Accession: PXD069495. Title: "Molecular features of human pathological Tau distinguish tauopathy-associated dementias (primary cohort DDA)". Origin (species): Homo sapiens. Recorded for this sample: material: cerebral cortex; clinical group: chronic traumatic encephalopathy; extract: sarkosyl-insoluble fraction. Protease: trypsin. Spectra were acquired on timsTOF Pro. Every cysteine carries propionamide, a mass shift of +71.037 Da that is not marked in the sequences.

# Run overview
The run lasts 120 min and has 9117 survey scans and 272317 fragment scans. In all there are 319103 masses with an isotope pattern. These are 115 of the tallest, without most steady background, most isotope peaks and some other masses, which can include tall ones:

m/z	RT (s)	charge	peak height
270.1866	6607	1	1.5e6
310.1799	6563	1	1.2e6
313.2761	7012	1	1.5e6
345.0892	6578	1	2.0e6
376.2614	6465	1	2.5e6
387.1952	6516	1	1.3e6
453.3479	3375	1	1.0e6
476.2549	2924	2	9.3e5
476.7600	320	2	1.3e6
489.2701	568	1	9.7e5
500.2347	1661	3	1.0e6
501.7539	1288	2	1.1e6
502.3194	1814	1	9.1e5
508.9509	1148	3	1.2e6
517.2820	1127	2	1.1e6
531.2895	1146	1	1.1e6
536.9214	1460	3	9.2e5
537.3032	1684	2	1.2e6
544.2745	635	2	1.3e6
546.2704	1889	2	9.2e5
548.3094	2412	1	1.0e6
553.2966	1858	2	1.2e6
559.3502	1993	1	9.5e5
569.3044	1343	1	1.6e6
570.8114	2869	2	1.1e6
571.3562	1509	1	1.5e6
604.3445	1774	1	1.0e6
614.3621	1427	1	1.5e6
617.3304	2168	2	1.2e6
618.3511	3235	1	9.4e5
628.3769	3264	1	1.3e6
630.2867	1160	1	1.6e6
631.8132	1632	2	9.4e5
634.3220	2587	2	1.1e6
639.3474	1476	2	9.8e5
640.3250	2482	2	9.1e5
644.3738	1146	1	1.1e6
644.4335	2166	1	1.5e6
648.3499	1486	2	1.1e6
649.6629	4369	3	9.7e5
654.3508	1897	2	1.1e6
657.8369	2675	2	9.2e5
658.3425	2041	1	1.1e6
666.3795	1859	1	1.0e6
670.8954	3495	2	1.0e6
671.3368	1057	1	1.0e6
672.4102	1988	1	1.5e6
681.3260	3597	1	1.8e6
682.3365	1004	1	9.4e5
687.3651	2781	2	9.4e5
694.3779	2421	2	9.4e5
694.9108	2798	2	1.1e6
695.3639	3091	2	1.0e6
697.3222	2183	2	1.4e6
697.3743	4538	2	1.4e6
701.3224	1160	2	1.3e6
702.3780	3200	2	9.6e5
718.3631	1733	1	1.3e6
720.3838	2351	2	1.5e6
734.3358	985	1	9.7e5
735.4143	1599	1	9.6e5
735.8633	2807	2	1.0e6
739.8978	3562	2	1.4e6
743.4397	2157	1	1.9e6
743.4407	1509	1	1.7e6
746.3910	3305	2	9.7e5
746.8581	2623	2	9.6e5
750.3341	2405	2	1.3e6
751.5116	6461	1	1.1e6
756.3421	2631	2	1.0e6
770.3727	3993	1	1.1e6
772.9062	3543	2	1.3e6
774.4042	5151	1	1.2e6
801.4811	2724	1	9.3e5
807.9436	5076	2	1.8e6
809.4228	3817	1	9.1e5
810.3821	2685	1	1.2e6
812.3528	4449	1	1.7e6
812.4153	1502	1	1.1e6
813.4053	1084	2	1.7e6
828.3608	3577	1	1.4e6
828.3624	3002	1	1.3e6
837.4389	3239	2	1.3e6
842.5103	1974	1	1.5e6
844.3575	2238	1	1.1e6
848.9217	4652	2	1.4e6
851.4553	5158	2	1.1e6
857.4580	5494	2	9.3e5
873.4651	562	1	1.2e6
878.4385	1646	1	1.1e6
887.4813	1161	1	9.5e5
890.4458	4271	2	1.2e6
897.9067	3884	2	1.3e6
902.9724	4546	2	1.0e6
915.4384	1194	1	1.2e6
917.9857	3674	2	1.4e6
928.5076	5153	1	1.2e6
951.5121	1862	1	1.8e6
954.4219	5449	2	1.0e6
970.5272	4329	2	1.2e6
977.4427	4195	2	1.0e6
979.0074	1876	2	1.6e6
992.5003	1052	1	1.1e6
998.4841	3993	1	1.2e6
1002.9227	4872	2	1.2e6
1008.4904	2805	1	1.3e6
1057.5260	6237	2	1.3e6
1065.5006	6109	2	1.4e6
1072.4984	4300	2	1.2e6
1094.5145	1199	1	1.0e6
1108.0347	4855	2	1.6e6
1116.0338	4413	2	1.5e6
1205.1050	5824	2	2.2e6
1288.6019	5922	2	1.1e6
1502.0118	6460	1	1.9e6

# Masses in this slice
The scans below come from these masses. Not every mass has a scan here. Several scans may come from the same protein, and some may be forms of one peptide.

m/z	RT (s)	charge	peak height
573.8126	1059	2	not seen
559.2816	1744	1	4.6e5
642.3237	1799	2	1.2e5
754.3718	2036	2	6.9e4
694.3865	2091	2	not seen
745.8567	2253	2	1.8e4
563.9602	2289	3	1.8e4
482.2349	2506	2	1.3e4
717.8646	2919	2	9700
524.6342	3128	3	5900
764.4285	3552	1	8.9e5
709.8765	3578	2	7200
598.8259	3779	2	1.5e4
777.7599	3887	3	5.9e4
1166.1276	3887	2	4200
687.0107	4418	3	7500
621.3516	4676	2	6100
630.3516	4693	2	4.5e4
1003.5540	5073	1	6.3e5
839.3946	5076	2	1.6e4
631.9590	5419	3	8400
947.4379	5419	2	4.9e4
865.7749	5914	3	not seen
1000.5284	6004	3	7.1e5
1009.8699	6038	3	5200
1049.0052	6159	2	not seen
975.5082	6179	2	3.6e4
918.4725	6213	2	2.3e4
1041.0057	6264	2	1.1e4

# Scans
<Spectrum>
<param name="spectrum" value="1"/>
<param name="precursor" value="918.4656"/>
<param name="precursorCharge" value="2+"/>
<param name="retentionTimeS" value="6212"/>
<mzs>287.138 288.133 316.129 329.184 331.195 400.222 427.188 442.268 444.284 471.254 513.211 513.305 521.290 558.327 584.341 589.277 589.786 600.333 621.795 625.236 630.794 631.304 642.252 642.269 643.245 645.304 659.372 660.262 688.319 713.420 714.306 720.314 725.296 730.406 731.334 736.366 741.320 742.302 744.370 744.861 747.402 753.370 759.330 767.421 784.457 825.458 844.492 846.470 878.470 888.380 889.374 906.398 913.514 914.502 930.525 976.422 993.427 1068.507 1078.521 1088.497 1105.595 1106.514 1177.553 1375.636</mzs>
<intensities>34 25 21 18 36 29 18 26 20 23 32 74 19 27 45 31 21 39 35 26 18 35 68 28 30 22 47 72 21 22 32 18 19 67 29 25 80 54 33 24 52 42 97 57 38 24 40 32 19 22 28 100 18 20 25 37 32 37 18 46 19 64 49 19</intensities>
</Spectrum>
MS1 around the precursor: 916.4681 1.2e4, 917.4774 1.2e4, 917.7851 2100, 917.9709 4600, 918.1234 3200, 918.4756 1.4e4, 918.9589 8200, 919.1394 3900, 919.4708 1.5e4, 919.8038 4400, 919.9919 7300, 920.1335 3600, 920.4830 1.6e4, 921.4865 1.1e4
Sequences that fit:
* EWTNEVFSLATNLLAQ 99%
Labelled peaks: {"288.133": "a2", "316.129": "b2", "329.184": "internal-TNL", "331.195": "y3", "400.222": "internal-LATN", "442.268": "internal-TNLL", "444.284": "y4", "513.211": "b4-18", "558.327": "y5", "642.252": "b5-18", "659.372": "y6", "660.262": "b5", "730.406": "y7", "731.334": "a6", "741.320": "b6-18", "742.302": "b6-17", "759.330": "b6", "888.380": "b7-18", "889.374": "b7-17", "906.398": "b7", "930.525": "y9", "993.427": "b8", "1078.521": "a9", "1088.497": "b9-18", "1106.514": "b9", "1177.553": "b10"}

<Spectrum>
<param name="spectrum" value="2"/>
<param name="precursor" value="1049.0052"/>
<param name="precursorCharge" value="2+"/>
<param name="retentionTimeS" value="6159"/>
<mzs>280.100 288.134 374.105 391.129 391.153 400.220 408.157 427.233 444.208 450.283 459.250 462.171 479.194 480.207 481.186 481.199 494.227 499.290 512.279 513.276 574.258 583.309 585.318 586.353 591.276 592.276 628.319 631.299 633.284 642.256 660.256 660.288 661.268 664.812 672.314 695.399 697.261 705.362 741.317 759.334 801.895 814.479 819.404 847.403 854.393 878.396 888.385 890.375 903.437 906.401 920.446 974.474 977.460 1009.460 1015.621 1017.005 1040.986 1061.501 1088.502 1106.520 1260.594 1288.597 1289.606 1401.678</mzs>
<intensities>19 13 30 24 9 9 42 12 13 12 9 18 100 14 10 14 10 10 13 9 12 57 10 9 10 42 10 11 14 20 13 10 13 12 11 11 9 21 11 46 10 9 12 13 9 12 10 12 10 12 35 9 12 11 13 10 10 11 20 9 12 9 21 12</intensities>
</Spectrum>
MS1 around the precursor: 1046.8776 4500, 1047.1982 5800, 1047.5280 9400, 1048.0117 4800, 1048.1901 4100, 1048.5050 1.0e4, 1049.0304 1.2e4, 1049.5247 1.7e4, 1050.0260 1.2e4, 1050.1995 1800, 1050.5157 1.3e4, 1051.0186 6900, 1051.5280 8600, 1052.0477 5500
Relative to scan 1, this peptide measures about 261.08 Da heavier. Recurring here: that scan's b6, b7 and b9. Shifted by that mass: that scan's y3 to 592.276 (y5 here), y4 to 705.362 (y6 here), y5 to 819.404 (y7 here), y6 to 920.446 (y8 here).
Sequences that fit:
* EWTNEVFSLATNLLAQNM[+15.9949] 99%
Labelled peaks: {"280.100": "y2", "288.134": "a2", "391.129": "y3-17", "400.220": "internal-LATN", "408.157": "y3", "427.233": "internal-LAQN", "444.208": "internal-TNEV", "462.171": "y4-17", "479.194": "y4", "592.276": "y5", "642.256": "b5-18", "705.362": "y6", "741.317": "b6-18", "759.334": "b6", "819.404": "y7", "888.385": "b7-18", "903.437": "y8-17", "906.401": "b7", "920.446": "y8", "974.474": "y9-17", "1017.005": "prec-64^2", "1088.502": "b9-18", "1106.520": "b9", "1260.594": "b11-18"}

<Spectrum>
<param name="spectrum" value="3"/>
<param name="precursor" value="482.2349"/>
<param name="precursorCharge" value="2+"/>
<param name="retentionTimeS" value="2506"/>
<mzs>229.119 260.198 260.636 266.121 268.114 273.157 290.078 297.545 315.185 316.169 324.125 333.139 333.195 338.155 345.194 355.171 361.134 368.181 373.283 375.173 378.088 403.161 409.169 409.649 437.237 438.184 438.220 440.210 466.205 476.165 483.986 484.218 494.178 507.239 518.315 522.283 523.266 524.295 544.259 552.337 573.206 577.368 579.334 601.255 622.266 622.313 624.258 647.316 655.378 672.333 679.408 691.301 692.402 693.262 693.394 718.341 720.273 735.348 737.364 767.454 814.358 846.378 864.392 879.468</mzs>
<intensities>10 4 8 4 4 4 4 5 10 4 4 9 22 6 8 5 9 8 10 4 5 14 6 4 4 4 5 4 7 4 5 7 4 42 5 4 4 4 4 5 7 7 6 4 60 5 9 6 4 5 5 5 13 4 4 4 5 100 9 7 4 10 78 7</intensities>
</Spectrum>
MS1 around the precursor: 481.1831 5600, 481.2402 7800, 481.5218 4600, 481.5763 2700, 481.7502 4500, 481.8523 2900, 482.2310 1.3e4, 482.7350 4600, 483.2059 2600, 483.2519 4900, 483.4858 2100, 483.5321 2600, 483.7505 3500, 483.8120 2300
Sequences that fit:
* VELDCWK 99%
Labelled peaks: {"229.119": "b2", "316.169": "y2-17", "333.139": "internal-CW-28", "333.195": "y2", "361.134": "internal-CW", "368.181": "y5^2", "507.239": "y3", "622.266": "y4", "735.348": "y5", "846.378": "y6-18", "864.392": "y6"}

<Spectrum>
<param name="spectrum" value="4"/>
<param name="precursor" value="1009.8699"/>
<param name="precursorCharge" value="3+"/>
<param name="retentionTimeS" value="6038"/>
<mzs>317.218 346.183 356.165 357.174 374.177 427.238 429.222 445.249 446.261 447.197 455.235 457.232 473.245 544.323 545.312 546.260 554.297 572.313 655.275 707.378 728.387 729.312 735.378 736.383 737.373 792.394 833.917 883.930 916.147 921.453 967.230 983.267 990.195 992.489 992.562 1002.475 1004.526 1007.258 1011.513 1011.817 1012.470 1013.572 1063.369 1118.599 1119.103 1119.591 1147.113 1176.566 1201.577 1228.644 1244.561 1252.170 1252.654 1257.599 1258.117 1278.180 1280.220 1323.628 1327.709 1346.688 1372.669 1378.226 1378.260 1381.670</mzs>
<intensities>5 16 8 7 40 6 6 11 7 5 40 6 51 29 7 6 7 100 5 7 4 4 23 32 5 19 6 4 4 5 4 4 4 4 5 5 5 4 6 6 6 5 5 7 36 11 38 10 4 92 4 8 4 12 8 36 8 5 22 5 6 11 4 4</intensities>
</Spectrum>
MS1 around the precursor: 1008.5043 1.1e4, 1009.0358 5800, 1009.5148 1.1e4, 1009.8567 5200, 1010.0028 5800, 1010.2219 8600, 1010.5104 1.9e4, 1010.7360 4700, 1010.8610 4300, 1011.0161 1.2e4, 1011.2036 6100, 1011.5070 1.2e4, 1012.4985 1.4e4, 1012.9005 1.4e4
Sequences that fit:
* [+27.9949]-MITVVYGPDLVNISHLNLVAFQEEVAK 40%
* other 60%
Labelled peaks: {"317.218": "y3", "346.183": "a3", "356.165": "b3-18", "374.177": "b3", "445.249": "a4", "446.261": "y4", "455.235": "b4-18", "473.245": "b4", "554.297": "b5-18", "572.313": "b5", "707.378": "a6", "735.378": "b6", "792.394": "b7", "921.453": "y8", "1004.526": "b18^2", "1118.599": "y20^2", "1147.113": "y21^2", "1228.644": "y22^2", "1278.180": "y23^2", "1327.709": "y24^2", "1378.226": "y25^2"}

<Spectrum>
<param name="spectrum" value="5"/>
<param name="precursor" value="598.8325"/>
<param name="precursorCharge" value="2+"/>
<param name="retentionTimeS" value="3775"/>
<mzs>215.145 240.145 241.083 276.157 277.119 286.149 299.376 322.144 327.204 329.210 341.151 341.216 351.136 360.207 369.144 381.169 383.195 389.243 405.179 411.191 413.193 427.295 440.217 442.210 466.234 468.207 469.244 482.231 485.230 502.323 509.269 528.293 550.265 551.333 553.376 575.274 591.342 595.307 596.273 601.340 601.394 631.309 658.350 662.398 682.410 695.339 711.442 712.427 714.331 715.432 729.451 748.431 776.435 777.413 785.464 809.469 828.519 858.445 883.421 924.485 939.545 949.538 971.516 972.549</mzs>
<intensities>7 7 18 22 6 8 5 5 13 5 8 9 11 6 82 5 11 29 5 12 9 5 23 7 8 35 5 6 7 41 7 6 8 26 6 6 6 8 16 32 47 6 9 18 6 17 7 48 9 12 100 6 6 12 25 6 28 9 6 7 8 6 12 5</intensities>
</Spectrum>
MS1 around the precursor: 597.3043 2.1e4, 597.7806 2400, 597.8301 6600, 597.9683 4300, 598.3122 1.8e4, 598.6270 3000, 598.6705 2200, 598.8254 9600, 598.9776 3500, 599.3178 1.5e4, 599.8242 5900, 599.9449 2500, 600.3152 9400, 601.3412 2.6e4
Sequences that fit:
* [-17.0265]-QEQVQVLIEK 99%
Labelled peaks: {"241.083": "b2", "276.157": "y2", "327.204": "internal-VQV", "341.151": "a3", "351.136": "b3-18", "369.144": "b3", "389.243": "y3", "440.217": "a4", "468.207": "b4", "502.323": "y4", "596.273": "b5", "601.394": "y5", "695.339": "b6", "711.442": "y6-18", "712.427": "y6-17", "729.451": "y6", "828.519": "y7", "939.545": "y8-17"}

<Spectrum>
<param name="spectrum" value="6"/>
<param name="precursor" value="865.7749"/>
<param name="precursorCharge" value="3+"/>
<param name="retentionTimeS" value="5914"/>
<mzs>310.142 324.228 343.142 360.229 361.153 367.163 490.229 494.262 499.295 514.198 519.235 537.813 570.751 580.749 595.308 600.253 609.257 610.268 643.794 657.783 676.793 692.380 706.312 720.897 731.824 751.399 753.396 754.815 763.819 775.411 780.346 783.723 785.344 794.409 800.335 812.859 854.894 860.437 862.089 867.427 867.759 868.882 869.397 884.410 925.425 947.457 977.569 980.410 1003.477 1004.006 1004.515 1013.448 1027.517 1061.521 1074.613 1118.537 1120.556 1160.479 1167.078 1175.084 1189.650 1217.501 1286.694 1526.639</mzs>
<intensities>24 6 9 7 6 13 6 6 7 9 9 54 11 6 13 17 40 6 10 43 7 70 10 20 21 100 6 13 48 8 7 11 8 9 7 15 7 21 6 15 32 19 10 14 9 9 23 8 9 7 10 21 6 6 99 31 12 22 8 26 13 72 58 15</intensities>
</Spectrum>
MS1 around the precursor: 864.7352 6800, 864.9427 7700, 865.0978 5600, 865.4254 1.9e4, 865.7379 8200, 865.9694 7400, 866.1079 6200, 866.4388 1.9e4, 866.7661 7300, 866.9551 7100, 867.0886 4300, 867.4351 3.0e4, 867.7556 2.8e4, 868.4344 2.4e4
Sequences that fit:
* VFLNN[+0.9840]LCPRPEIDNIFSEFGAK 80%
* VFLN[+0.9840]NLCPRPEIDNIFSEFGAK 5%
* other 15%
Labelled peaks, taking the likeliest candidate: {"360.229": "b3", "783.723": "y20^3", "860.437": "y15^2", "947.457": "y16^2", "1004.006": "y17^2", "1004.515": "y17^2 M+1", "1061.521": "y18^2", "1118.537": "y19^2", "1175.084": "y20^2"}

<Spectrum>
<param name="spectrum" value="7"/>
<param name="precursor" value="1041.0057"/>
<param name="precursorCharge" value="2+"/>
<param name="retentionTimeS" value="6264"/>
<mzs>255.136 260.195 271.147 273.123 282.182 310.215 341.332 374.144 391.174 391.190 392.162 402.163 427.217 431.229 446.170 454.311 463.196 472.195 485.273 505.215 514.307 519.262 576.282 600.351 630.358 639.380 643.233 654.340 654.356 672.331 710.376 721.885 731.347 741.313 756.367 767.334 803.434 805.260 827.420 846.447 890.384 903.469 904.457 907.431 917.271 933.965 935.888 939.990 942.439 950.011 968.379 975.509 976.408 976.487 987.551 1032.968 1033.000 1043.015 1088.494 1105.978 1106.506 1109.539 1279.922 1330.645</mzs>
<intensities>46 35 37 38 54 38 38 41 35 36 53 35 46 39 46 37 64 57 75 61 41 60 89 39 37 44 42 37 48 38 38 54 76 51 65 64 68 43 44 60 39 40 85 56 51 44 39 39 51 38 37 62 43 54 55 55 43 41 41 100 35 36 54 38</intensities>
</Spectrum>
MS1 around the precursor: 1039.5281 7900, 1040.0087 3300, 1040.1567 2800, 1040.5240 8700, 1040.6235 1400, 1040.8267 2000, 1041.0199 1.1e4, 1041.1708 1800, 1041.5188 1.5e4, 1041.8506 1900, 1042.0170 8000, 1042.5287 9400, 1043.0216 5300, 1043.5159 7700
Against scan 2, the neutral mass is about 16.00 Da lighter. Shared peaks include scan 2's b9. Shifted by that mass: that scan's y3 to 392.162, y4 to 463.196, y5 to 576.282, y8 to 904.457.
Sequences that fit:
* EWTNEVFSLATNLLAQNM 70%
* other 30%
Labelled peaks: {"392.162": "y3", "446.170": "y4-17", "463.196": "y4", "576.282": "y5", "643.233": "b5-17", "672.331": "y6-17", "741.313": "b6-18", "904.457": "y8", "975.509": "y9", "976.408": "b8-17", "1088.494": "b9-18", "1106.506": "b9"}

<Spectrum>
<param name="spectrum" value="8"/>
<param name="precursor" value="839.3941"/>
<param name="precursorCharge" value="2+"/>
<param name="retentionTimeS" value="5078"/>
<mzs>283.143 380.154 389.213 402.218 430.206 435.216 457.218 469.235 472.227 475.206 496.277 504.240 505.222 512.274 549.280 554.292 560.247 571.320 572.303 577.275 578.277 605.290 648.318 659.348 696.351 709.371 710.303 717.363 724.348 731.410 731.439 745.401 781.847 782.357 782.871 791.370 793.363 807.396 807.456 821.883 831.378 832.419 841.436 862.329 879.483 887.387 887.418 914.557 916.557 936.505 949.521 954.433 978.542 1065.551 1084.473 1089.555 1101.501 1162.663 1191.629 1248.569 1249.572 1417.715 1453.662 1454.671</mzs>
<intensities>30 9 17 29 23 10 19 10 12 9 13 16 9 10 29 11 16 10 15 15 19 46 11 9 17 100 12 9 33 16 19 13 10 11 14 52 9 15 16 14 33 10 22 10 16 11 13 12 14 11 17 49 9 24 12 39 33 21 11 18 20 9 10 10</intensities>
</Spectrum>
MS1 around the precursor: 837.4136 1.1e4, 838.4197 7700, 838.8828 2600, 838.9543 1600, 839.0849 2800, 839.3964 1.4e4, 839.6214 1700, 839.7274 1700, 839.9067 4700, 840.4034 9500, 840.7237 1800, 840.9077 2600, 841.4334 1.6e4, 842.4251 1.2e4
Sequences that fit:
* PQGFFFYWTDQNK 99%
Labelled peaks: {"283.143": "b3", "389.213": "y3", "430.206": "b4", "504.240": "y4", "549.280": "a5", "560.247": "b5-17", "577.275": "b5", "605.290": "y5", "696.351": "a6", "724.348": "b6", "781.847": "y12-18^2", "782.357": "y12-17^2", "791.370": "y6", "887.418": "b7", "954.433": "y7", "1084.473": "y8-17", "1101.501": "y8", "1248.569": "y9", "1249.572": "y9 M+1"}

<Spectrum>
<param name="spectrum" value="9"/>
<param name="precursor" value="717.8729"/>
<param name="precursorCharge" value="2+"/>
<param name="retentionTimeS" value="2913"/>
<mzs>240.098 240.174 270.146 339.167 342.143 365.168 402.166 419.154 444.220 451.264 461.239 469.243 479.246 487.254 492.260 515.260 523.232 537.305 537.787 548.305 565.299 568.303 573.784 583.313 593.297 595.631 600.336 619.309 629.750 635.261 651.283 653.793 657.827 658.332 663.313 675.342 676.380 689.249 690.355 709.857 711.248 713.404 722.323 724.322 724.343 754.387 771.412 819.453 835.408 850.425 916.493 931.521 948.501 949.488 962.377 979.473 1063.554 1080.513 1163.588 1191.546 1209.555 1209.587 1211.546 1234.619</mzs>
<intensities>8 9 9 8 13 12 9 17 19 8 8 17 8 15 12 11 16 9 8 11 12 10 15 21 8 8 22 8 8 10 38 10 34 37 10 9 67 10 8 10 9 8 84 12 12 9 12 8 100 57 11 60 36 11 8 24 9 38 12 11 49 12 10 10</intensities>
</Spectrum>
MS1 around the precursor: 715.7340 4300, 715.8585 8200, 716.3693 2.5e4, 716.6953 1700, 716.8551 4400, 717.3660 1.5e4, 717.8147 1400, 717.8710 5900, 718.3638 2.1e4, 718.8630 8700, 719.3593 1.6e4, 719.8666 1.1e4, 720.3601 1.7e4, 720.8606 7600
Sequences that fit:
* SLATNLLAQNM[+15.9949]SR 99%
Labelled peaks: {"469.243": "b5-18", "487.254": "b5", "523.232": "y4", "573.784": "y10-17^2", "583.313": "b6-17", "600.336": "b6", "651.283": "y5", "658.332": "y6-64", "722.323": "y6", "771.412": "y7-64", "835.408": "y7", "948.501": "y8", "1163.588": "y10", "1234.619": "y11"}

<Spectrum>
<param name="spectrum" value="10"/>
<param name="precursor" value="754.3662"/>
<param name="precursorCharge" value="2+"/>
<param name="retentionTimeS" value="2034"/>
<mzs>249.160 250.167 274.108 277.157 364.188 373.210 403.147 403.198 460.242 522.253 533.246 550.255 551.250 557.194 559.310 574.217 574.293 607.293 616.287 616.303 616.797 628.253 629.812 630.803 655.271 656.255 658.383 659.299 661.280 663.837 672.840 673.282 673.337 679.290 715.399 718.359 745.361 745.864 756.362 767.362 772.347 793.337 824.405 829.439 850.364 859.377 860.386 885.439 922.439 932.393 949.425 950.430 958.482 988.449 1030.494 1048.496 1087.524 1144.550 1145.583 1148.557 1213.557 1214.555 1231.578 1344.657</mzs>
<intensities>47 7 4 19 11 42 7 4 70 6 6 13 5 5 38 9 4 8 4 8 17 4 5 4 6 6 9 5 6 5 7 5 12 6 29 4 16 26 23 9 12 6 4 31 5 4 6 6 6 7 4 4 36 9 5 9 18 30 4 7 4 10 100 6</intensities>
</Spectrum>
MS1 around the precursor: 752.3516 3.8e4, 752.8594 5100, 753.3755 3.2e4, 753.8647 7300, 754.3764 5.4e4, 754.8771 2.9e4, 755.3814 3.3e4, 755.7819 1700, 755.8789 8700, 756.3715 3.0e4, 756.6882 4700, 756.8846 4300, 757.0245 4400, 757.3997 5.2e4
Sequences that fit:
* YLSGEENGVVSPEK 99%
Labelled peaks: {"249.160": "a2", "277.157": "b2", "364.188": "b3", "373.210": "y3", "403.147": "internal-SGEE", "403.198": "b4-18", "460.242": "y4", "522.253": "a5", "550.255": "b5", "559.310": "y5", "607.293": "y12-18^2", "616.287": "y12^2", "658.383": "y6", "661.280": "b6-18", "663.837": "y13-18^2", "672.840": "y13^2", "679.290": "b6", "715.399": "y7", "745.361": "prec-18^2", "745.864": "prec-17^2", "793.337": "b7", "829.439": "y8", "850.364": "b8", "932.393": "b9-17", "949.425": "b9", "950.430": "b9 M+1", "958.482": "y9", "1030.494": "b10-18", "1048.496": "b10", "1087.524": "y10", "1144.550": "y11", "1213.557": "y12-18", "1214.555": "b12-18", "1231.578": "y12", "1344.657": "y13"}

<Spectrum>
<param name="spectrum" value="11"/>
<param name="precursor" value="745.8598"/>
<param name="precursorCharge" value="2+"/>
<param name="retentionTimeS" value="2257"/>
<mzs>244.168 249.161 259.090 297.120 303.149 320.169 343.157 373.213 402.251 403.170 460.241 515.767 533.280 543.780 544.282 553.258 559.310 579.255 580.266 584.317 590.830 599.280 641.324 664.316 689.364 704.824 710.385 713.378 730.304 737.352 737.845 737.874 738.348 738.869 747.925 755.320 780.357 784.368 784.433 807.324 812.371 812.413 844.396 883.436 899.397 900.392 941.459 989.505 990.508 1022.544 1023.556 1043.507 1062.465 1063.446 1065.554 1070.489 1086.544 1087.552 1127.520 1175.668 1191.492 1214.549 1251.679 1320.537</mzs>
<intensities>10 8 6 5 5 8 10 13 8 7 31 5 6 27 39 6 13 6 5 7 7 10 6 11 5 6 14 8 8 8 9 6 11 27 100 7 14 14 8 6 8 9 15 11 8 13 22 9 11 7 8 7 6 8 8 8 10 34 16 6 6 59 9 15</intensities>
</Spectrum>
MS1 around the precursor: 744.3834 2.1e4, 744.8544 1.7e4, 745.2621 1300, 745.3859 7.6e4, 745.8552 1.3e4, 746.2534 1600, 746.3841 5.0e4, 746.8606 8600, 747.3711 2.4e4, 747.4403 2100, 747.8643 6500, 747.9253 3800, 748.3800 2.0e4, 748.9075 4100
Against scan 10, this peptide measures about 17.01 Da lighter. Recurring here: scan 10's y3, y4 and y5. Moved by the same mass: that scan's y8 to 812.413, y9 to 941.459, y10 to 1070.489, y11 to 1127.520, y12 to 1214.549.
Sequences that fit:
* YLSGEEN[-17.0265]GVVSPEK 70%
* other 30%
Labelled peaks: {"249.161": "a2", "373.213": "y3", "460.241": "y4", "559.310": "y5", "664.316": "y13^2", "737.352": "prec-17^2", "812.413": "y8", "941.459": "y9", "1070.489": "y10", "1127.520": "y11", "1214.549": "y12"}

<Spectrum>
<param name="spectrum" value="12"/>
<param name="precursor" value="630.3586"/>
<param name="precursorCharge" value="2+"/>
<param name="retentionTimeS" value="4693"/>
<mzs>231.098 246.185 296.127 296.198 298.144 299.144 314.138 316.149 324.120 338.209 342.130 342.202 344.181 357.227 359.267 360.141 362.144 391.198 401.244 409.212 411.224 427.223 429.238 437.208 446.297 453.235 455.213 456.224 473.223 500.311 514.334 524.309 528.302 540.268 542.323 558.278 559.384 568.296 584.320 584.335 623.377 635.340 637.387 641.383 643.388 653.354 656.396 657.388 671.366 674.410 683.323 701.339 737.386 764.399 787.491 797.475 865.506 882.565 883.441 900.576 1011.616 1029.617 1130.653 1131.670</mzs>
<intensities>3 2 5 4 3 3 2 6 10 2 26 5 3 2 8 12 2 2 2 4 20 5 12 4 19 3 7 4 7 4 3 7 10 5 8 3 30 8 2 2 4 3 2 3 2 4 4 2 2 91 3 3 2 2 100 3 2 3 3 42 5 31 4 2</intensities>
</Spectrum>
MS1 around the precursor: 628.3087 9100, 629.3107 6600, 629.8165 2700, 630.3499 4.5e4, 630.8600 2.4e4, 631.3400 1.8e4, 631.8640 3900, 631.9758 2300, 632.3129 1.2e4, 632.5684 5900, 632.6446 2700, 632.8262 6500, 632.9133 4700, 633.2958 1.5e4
Sequences that fit:
* ETELLDLSLVK 99%
Labelled peaks: {"231.098": "b2", "246.185": "y2", "316.149": "internal-DLS", "342.130": "b3-18", "342.202": "internal-LLD", "344.181": "internal-TEL", "359.267": "y3", "360.141": "b3", "429.238": "internal-LDLS", "446.297": "y4", "455.213": "b4-18", "473.223": "b4", "559.384": "y5", "568.296": "b5-18", "656.396": "y6-18", "657.388": "y6-17", "674.410": "y6", "683.323": "b6-18", "701.339": "b6", "787.491": "y7", "882.565": "y8-18", "883.441": "b8-18", "900.576": "y8", "1011.616": "y9-18", "1029.617": "y9", "1130.653": "y10"}

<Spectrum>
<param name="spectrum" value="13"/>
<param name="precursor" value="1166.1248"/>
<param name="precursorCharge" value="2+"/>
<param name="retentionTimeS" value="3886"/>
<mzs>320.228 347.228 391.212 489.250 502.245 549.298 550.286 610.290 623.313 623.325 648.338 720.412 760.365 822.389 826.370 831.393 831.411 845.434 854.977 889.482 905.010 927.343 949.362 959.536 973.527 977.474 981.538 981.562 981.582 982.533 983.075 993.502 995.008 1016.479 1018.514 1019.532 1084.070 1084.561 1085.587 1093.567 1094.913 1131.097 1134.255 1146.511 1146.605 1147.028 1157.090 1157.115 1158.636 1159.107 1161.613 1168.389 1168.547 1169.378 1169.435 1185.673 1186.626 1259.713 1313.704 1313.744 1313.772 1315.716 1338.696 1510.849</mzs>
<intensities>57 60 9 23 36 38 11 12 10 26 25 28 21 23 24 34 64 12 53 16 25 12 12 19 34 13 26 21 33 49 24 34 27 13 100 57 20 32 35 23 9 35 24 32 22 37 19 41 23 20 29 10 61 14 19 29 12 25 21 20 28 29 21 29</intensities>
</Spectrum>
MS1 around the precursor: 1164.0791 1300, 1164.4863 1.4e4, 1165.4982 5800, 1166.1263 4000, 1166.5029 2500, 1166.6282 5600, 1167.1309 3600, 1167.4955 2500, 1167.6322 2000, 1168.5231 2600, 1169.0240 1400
Sequences that fit:
* [+42.0106]-AGAQPGVHALQLKPVCVSDSLK 90%
Labelled peaks: {"347.228": "y3", "549.298": "y5", "623.313": "b7", "760.365": "b8", "822.389": "y7", "831.411": "b9", "854.977": "y15^2", "981.538": "y18^2", "1018.514": "y9", "1084.070": "b21-18^2", "1084.561": "b21-17^2", "1146.605": "y10", "1157.115": "prec-18^2", "1259.713": "y11", "1313.744": "b13"}

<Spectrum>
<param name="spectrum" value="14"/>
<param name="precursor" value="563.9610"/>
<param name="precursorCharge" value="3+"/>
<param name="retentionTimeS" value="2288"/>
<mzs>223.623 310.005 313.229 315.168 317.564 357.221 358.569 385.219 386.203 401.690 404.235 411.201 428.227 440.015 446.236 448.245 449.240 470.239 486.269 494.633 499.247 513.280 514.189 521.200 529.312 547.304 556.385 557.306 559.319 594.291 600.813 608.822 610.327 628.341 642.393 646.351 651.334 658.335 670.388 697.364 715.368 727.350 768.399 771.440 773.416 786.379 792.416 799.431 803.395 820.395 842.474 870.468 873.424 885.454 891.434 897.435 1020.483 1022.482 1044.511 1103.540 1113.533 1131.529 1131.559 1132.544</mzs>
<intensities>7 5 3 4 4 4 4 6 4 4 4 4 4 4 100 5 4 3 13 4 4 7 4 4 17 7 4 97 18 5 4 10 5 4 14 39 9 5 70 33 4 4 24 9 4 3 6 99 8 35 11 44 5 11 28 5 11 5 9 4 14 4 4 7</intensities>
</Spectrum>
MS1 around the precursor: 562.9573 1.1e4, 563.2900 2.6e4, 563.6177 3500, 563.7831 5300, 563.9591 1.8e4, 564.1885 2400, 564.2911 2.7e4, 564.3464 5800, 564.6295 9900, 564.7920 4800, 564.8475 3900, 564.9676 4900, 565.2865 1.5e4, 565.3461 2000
Sequences that fit:
* RVETALEACSLPSSR 99%
Labelled peaks: {"223.623": "y4^2", "315.168": "y6-17^2", "357.221": "a3", "385.219": "b3", "428.227": "y4-18", "446.236": "y4", "486.269": "b4", "529.312": "a5", "557.306": "b5", "559.319": "y5", "594.291": "y11-17^2", "628.341": "y6-18", "642.393": "a6", "646.351": "y6", "670.388": "b6", "771.440": "a7", "799.431": "b7", "820.395": "y7", "842.474": "a8", "870.468": "b8", "873.424": "y8-18", "891.434": "y8", "1020.483": "y9", "1044.511": "b9", "1113.533": "b10-18", "1131.559": "b10"}

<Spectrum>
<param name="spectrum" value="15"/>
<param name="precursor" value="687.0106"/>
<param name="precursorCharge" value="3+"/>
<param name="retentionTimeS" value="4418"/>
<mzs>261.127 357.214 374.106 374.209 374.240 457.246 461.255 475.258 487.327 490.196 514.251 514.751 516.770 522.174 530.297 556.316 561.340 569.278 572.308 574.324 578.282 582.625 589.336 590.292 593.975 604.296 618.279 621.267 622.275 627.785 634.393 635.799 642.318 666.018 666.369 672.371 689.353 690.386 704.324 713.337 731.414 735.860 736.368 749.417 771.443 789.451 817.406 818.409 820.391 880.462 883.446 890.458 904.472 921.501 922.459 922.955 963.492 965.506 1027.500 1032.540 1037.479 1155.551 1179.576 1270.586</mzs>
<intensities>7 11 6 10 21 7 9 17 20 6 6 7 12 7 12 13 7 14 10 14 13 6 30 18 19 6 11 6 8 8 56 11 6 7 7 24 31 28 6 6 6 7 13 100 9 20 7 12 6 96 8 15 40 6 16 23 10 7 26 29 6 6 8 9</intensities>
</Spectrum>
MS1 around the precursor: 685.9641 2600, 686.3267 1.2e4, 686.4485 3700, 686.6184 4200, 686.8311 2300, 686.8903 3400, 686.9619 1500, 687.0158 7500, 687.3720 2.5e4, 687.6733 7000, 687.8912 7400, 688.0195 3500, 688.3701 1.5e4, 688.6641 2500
Sequences that fit:
* SKPYLTVDQM[+15.9949]MDFINLK 99%
Labelled peaks: {"261.127": "internal-PY", "357.214": "y3-17", "374.209": "internal-PYL", "374.240": "y3", "475.258": "internal-PYLT", "487.327": "y4", "490.196": "internal-VDQM[+15.9949]", "514.251": "y8^2", "514.751": "y8^2 M+1", "516.770": "b9^2", "522.174": "internal-DQM[+15.9949]M", "561.340": "a5", "569.278": "y9-18^2", "572.308": "b5-17", "574.324": "internal-PYLTV", "578.282": "y9^2", "589.336": "b5", "590.292": "b10^2", "634.393": "y5", "635.799": "y10^2", "672.371": "b6-18", "689.353": "internal-PYLTVD", "690.386": "b6", "704.324": "b12-18^2", "713.337": "b12^2", "731.414": "y6-18", "735.860": "y12^2", "749.417": "y6", "771.443": "b7-18", "789.451": "b7", "880.462": "y7", "890.458": "y15-64^2", "904.472": "b8", "922.459": "y15^2", "922.955": "y15^2 M+1", "1027.500": "y8", "1032.540": "b9", "1155.551": "y9", "1179.576": "b10", "1270.586": "y10"}

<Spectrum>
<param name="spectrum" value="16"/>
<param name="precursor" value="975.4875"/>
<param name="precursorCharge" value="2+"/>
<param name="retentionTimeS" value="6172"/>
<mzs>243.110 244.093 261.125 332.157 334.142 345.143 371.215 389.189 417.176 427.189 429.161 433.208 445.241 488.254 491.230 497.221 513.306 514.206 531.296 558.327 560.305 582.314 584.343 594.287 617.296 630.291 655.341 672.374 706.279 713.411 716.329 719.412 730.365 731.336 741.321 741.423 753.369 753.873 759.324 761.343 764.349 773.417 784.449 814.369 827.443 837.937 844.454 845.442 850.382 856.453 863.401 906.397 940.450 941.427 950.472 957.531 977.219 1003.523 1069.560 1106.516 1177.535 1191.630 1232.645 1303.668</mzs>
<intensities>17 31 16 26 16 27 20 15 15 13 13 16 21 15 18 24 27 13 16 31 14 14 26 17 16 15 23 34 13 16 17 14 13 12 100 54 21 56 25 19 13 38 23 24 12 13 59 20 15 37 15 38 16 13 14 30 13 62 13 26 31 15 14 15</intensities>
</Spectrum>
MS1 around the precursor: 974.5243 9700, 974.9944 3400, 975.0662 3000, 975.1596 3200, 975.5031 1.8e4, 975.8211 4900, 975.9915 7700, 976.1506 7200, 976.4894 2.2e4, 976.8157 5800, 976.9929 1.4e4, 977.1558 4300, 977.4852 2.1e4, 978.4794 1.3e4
Compared with scan 1, this peptide measures about 114.04 Da heavier. The peaks in common include that scan's b6, b7, b9 and b10. Moved by the same mass: scan 1's y3 to 445.241 (y4 here), y4 to 558.327 (y5 here), y5 to 672.374 (y6 here), y6 to 773.417 (y7 here), y7 to 844.454 (y8 here).
Sequences that fit:
* EWTNEVFSLATNLLAQN 99%
Labelled peaks: {"243.110": "y2-18", "244.093": "y2-17", "332.157": "y3", "345.143": "internal-TNE", "389.189": "a3", "417.176": "b3", "445.241": "y4", "558.327": "y5", "655.341": "y6-17", "672.374": "y6", "731.336": "a6", "741.321": "b6-18", "759.324": "b6", "773.417": "y7", "844.454": "y8", "906.397": "b7", "957.531": "y9", "1106.516": "b9", "1177.535": "b10", "1191.630": "y11"}

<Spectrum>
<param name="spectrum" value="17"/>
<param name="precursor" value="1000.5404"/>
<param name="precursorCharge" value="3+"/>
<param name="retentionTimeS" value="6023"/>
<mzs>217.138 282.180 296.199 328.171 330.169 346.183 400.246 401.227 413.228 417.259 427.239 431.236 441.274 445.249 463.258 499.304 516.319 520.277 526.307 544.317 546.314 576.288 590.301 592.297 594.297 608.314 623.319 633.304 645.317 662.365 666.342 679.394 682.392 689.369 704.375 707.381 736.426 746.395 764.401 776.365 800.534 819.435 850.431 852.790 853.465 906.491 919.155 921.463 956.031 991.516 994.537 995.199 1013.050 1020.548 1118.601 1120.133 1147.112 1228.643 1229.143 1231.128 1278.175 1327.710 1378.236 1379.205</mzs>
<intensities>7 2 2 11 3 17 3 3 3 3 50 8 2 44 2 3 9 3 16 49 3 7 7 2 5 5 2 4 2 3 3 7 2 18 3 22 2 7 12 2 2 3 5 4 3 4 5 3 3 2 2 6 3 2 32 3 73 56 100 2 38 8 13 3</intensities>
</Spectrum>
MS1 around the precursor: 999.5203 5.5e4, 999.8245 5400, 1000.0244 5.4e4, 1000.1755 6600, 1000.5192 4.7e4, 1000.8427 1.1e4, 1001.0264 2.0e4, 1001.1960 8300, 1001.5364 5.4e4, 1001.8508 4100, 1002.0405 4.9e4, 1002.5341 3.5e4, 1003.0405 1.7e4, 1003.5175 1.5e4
Sequences that fit:
* MITVVYGPDLVNISHLNLVAFQEEVAK 90%
Labelled peaks: {"217.138": "a2", "328.171": "b3-18", "346.183": "b3", "427.239": "b4-18", "445.249": "b4", "463.258": "internal-TVVY", "516.319": "a5", "526.307": "b5-18", "544.317": "b5", "689.369": "b6-18", "707.381": "b6", "746.395": "b7-18", "764.401": "b7", "850.431": "y7", "906.491": "y16^2", "919.155": "y25^3", "921.463": "y8", "956.031": "y17^2", "994.537": "prec-18^3", "1020.548": "y9", "1118.601": "y20^2", "1147.112": "y21^2", "1228.643": "y22^2", "1229.143": "y22^2 M+1", "1278.175": "y23^2", "1327.710": "y24^2", "1378.236": "y25^2"}

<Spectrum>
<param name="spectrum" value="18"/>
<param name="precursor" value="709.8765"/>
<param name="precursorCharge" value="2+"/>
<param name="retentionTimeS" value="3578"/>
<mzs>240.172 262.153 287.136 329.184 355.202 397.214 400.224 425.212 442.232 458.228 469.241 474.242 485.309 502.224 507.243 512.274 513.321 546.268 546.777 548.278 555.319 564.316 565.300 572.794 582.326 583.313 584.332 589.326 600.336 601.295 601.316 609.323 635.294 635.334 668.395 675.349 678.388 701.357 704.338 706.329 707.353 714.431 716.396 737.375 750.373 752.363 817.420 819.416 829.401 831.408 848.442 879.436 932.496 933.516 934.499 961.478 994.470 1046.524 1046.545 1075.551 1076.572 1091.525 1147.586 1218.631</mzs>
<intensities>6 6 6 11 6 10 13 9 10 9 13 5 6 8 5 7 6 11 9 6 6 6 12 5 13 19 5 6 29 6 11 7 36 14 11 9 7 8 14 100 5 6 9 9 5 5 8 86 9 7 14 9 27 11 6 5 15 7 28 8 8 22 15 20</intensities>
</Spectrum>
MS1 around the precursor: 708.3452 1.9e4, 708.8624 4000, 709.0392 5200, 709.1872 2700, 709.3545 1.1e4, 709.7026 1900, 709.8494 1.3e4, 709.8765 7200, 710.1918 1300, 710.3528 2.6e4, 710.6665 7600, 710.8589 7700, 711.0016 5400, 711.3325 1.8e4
Compared with scan 9, this peptide measures about 15.99 Da lighter. Shared peaks include that scan's b6. Shifted by that mass: scan 9's y4 to 507.243, y5 to 635.294, y6 to 706.329, y7 to 819.416, y8 to 932.496.
Sequences that fit:
* SLATNLLAQNMSR 99%
Labelled peaks: {"262.153": "y2", "287.136": "internal-ATN", "329.184": "internal-TNL", "355.202": "b4-18", "469.241": "b5-18", "507.243": "y4", "565.300": "y10-18^2", "582.326": "b6-18", "583.313": "b6-17", "600.336": "b6", "601.295": "y11-17^2", "635.294": "y5", "701.357": "prec-17^2", "706.329": "y6", "819.416": "y7", "932.496": "y8", "1046.545": "y9", "1147.586": "y10", "1218.631": "y11"}

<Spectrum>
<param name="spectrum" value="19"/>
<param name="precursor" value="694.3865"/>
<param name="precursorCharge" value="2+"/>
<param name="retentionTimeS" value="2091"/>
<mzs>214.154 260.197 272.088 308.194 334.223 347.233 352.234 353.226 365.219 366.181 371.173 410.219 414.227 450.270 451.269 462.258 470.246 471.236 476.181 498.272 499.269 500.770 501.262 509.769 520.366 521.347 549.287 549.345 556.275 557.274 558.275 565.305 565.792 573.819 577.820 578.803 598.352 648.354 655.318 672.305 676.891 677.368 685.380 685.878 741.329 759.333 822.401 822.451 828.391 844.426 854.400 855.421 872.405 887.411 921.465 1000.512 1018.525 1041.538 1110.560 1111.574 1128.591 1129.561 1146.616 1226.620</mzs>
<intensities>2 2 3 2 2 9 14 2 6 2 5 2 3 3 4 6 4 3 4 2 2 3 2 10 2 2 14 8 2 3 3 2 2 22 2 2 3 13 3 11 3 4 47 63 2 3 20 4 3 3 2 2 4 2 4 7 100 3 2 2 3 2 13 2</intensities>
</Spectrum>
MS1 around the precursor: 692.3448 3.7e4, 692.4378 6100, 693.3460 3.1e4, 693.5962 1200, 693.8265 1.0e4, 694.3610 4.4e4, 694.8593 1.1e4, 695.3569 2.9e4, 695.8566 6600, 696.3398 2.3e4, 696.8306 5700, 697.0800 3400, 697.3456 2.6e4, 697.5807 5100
Compared with scan 13, this peptide measures about 943.48 Da lighter. Recurring here: that scan's y3, y5, y7, y9 and y10.
Sequences that fit:
* QLKPVCVSDSLK 99%
Labelled peaks: {"214.154": "a2", "260.197": "y2", "347.233": "y3", "352.234": "b3-18", "371.173": "internal-PVC", "450.270": "b4-17", "462.258": "y4", "470.246": "internal-PVCV", "476.181": "internal-CVSD", "499.269": "internal-KPVC", "500.770": "y9-18^2", "501.262": "y9-17^2", "509.769": "y9^2", "549.287": "y5", "549.345": "b5-17", "556.275": "b10-17^2", "557.274": "internal-PVCVS", "565.305": "y10-17^2", "573.819": "y10^2", "648.354": "y6", "672.305": "internal-PVCVSD", "685.380": "prec-18^2", "685.878": "prec-17^2", "822.401": "y7", "822.451": "b7-17", "921.465": "y8", "1000.512": "y9-18", "1018.525": "y9", "1041.538": "b9", "1110.560": "b10-18", "1128.591": "b10", "1146.616": "y10"}

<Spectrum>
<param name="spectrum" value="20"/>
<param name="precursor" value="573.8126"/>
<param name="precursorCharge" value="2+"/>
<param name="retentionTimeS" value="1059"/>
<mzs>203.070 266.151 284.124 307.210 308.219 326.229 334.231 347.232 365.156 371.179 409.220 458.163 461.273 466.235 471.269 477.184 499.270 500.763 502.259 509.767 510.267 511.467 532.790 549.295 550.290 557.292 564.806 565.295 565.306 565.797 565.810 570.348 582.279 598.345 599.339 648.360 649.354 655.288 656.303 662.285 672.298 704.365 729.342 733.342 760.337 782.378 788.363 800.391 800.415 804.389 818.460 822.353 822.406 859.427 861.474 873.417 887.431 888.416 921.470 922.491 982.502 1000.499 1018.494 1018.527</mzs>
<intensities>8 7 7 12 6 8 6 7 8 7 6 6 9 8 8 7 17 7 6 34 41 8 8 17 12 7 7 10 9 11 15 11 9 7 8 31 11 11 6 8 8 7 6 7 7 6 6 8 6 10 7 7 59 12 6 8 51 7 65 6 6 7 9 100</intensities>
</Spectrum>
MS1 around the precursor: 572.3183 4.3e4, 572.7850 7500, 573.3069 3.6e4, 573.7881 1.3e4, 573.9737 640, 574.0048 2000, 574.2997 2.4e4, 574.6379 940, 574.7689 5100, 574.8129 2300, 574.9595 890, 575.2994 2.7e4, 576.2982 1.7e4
Against scan 19, this peptide measures about 241.15 Da lighter. The peaks in common include scan 19's y3, y5, y6, y7, y8, y9 and y9^2. Moved by the same mass: that scan's b9 to 800.391 (b7 here), b10 to 887.431 (b8 here).
Sequences that fit:
* KPVCVSDSLK 99%
Labelled peaks: {"307.210": "b3-18", "347.232": "y3", "371.179": "internal-PVC", "499.270": "b4", "500.763": "b9^2", "509.767": "y9^2", "510.267": "y9^2 M+1", "549.295": "y5", "564.806": "prec-18^2", "565.295": "prec-17^2", "565.306": "prec-18^2 M+1", "565.797": "prec-17^2 M+1", "570.348": "a5", "598.345": "b5", "648.360": "y6", "782.378": "b7-18", "800.391": "b7", "804.389": "y7-18", "822.406": "y7", "887.431": "b8", "921.470": "y8", "982.502": "b9-18", "1000.499": "b9", "1018.527": "y9"}

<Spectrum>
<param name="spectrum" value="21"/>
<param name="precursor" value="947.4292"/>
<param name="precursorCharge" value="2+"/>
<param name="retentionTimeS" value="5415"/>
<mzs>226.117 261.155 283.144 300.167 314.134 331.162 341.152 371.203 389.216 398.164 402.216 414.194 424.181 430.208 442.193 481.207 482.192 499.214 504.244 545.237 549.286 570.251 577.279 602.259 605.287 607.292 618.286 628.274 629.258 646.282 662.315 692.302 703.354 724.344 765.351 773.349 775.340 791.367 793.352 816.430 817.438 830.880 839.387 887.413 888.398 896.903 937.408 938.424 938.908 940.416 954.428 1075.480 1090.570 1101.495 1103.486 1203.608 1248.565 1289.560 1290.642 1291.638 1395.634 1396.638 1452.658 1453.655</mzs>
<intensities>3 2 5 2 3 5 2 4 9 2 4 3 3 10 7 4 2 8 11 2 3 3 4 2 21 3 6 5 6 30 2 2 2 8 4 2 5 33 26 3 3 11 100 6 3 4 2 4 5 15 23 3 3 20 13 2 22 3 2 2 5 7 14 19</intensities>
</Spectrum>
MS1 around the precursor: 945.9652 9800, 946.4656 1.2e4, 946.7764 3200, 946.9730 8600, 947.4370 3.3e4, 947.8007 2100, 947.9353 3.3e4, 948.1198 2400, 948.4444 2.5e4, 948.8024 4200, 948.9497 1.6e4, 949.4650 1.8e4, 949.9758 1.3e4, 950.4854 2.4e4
Compared with scan 8, this peptide measures about 216.07 Da heavier. Shared peaks include scan 8's y3, y4, y5, y6, y7, y8 and y9. Moved by the same mass: that scan's b3 to 499.214 (b5 here), b4 to 646.282 (b6 here), b5 to 793.352 (b7 here), b6 to 940.416 (b8 here), b7 to 1103.486 (b9 here).
Sequences that fit:
* TDPQGFFFYWTDQNK 99%
Labelled peaks: {"226.117": "internal-PQ", "261.155": "y2", "314.134": "b3", "371.203": "y3-18", "389.216": "y3", "398.164": "internal-DPQG", "424.181": "b4-18", "430.208": "internal-PQGF", "442.193": "b4", "481.207": "b5-18", "482.192": "b5-17", "499.214": "b5", "504.244": "y4", "577.279": "internal-PQGFF", "605.287": "y5", "618.286": "a6", "628.274": "b6-18", "629.258": "b6-17", "646.282": "b6", "724.344": "internal-PQGFFF", "765.351": "a7", "773.349": "y6-18", "775.340": "b7-18", "791.367": "y6", "793.352": "b7", "830.880": "y13-17^2", "839.387": "y13^2", "896.903": "y14^2", "937.408": "y7-17", "938.424": "prec-18^2", "938.908": "prec-17^2", "940.416": "b8", "954.428": "y7", "1075.480": "a9", "1101.495": "y8", "1103.486": "b9", "1248.565": "y9", "1289.560": "b10", "1395.634": "y10", "1396.638": "y10 M+1", "1452.658": "y11", "1453.655": "y11 M+1"}

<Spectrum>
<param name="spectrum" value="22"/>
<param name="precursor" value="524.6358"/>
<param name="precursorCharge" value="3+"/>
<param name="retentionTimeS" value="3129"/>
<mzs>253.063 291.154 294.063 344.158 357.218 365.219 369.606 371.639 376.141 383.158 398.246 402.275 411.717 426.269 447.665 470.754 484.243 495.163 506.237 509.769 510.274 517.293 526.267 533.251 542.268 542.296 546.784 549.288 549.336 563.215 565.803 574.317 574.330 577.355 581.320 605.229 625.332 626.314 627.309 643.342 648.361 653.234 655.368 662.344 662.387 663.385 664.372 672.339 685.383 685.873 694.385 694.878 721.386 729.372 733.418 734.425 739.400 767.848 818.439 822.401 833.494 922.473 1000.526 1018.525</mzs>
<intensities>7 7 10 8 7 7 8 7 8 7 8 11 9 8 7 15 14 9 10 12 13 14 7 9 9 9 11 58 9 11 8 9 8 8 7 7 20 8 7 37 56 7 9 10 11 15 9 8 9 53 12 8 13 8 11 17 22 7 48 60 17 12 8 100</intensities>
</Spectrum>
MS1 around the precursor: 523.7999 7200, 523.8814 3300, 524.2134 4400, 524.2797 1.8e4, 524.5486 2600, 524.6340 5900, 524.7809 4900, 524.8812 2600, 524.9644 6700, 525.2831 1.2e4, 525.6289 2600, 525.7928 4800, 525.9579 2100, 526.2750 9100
Compared with scan 19, this peptide measures about 184.13 Da heavier. Shared peaks include that scan's y5, y6, y7, y9 and y9^2.
Sequences that fit:
* ALQLKPVCVSDSLK 90%
Labelled peaks: {"426.269": "b4", "509.769": "y9^2", "510.274": "y9^2 M+1", "549.288": "y5", "648.361": "y6", "685.383": "y12-18^2", "685.873": "y12-17^2", "694.385": "y12^2", "822.401": "y7", "1000.526": "y9-18", "1018.525": "y9"}

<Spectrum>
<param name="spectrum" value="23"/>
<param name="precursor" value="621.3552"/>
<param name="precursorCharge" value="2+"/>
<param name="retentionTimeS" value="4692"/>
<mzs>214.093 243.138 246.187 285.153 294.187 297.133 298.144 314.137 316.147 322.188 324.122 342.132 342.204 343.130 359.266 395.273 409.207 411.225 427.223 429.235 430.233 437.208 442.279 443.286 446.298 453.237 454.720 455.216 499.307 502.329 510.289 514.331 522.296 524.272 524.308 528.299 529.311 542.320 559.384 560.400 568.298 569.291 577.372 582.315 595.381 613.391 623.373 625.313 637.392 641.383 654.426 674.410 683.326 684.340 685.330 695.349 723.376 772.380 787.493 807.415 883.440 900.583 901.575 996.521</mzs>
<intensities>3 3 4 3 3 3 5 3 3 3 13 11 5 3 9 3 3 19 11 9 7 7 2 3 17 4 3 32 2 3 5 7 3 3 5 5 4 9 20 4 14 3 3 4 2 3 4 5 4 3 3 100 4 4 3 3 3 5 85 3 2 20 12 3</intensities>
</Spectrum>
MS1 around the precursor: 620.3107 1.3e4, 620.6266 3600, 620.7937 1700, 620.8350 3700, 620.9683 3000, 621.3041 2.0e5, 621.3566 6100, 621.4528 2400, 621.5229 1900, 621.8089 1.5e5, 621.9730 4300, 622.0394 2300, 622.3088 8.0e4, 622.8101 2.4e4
Against scan 12, the neutral mass is about 18.01 Da lighter. Recurring here: that scan's y3, y4, y5, y6, y7 and y8. Shifted by that mass: scan 12's b3 to 342.132, b4 to 455.216, b6 to 683.326.
Sequences that fit:
* [-18.0106]-ETELLDLSLVK 70%
* other 30%
Labelled peaks: {"314.137": "a3", "324.122": "b3-18", "342.132": "b3", "342.204": "internal-LLD", "359.266": "y3", "427.223": "a4", "429.235": "internal-LDLS", "437.208": "b4-18", "442.279": "y8-17^2", "446.298": "y4", "455.216": "b4", "559.384": "y5", "568.298": "b5", "674.410": "y6", "683.326": "b6", "787.493": "y7", "883.440": "b8", "900.583": "y8", "996.521": "b9"}

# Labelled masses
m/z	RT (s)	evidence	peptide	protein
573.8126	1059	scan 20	KPVCVSDSLK	PLCB1
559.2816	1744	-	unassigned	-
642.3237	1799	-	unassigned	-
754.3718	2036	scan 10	YLSGEENGVVSPEK	PLCB1
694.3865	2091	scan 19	QLKPVCVSDSLK	PLCB1
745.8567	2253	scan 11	YLSGEEN[-17.0265]GVVSPEK (uncertain)	PLCB1, if the peptide is right
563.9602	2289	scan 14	RVETALEACSLPSSR	PLCB1
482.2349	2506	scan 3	VELDCWK	PLCB1 (or a close relative)
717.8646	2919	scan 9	SLATNLLAQNM[+15.9949]SR	PLCB1
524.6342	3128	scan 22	ALQLKPVCVSDSLK	PLCB1
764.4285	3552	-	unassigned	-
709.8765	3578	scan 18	SLATNLLAQNMSR	PLCB1
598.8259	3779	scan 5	[-17.0265]-QEQVQVLIEK	PLCB1
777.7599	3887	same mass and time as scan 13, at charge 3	[+42.0106]-AGAQPGVHALQLKPVCVSDSLK	PLCB1
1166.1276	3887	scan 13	[+42.0106]-AGAQPGVHALQLKPVCVSDSLK	PLCB1
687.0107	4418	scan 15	SKPYLTVDQM[+15.9949]MDFINLK	PLCB1
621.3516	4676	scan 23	[-18.0106]-ETELLDLSLVK (uncertain)	PLCB1, if the peptide is right
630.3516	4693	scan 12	ETELLDLSLVK	PLCB1
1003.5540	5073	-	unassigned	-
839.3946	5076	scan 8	PQGFFFYWTDQNK	PLCB1
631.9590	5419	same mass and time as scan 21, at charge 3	TDPQGFFFYWTDQNK	PLCB1
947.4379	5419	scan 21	TDPQGFFFYWTDQNK	PLCB1
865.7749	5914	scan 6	VFLNN[+0.9840]LCPRPEIDNIFSEFGAK (site uncertain)	PLCB1
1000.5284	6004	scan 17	MITVVYGPDLVNISHLNLVAFQEEVAK	PLCB1
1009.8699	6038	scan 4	[+27.9949]-MITVVYGPDLVNISHLNLVAFQEEVAK (only a guess)	PLCB1, if the peptide is right
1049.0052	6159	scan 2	EWTNEVFSLATNLLAQNM[+15.9949]	PLCB1
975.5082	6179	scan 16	EWTNEVFSLATNLLAQN	PLCB1
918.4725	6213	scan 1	EWTNEVFSLATNLLAQ	PLCB1
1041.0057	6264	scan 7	EWTNEVFSLATNLLAQNM (uncertain)	PLCB1, if the peptide is right

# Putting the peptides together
- Scans 1, 2, 3, 5, 6, 8, 9, 10, 12, 13, 14, 15, 16, 17, 18, 19, 20, 21 and 22: 18 peptides of 1-phosphatidylinositol 4,5-bisphosphate phosphodiesterase beta-1 (PLCB1, Q9NQ66). These scans cover residues 2-23, 45-70, 102-148, 184-198, 214-252, 268-277, 298-311 and 360-366 of its 1216 residues. 1 of the peptides could also come from a close relative. Scans 4, 7, 11 and 23 may belong here too.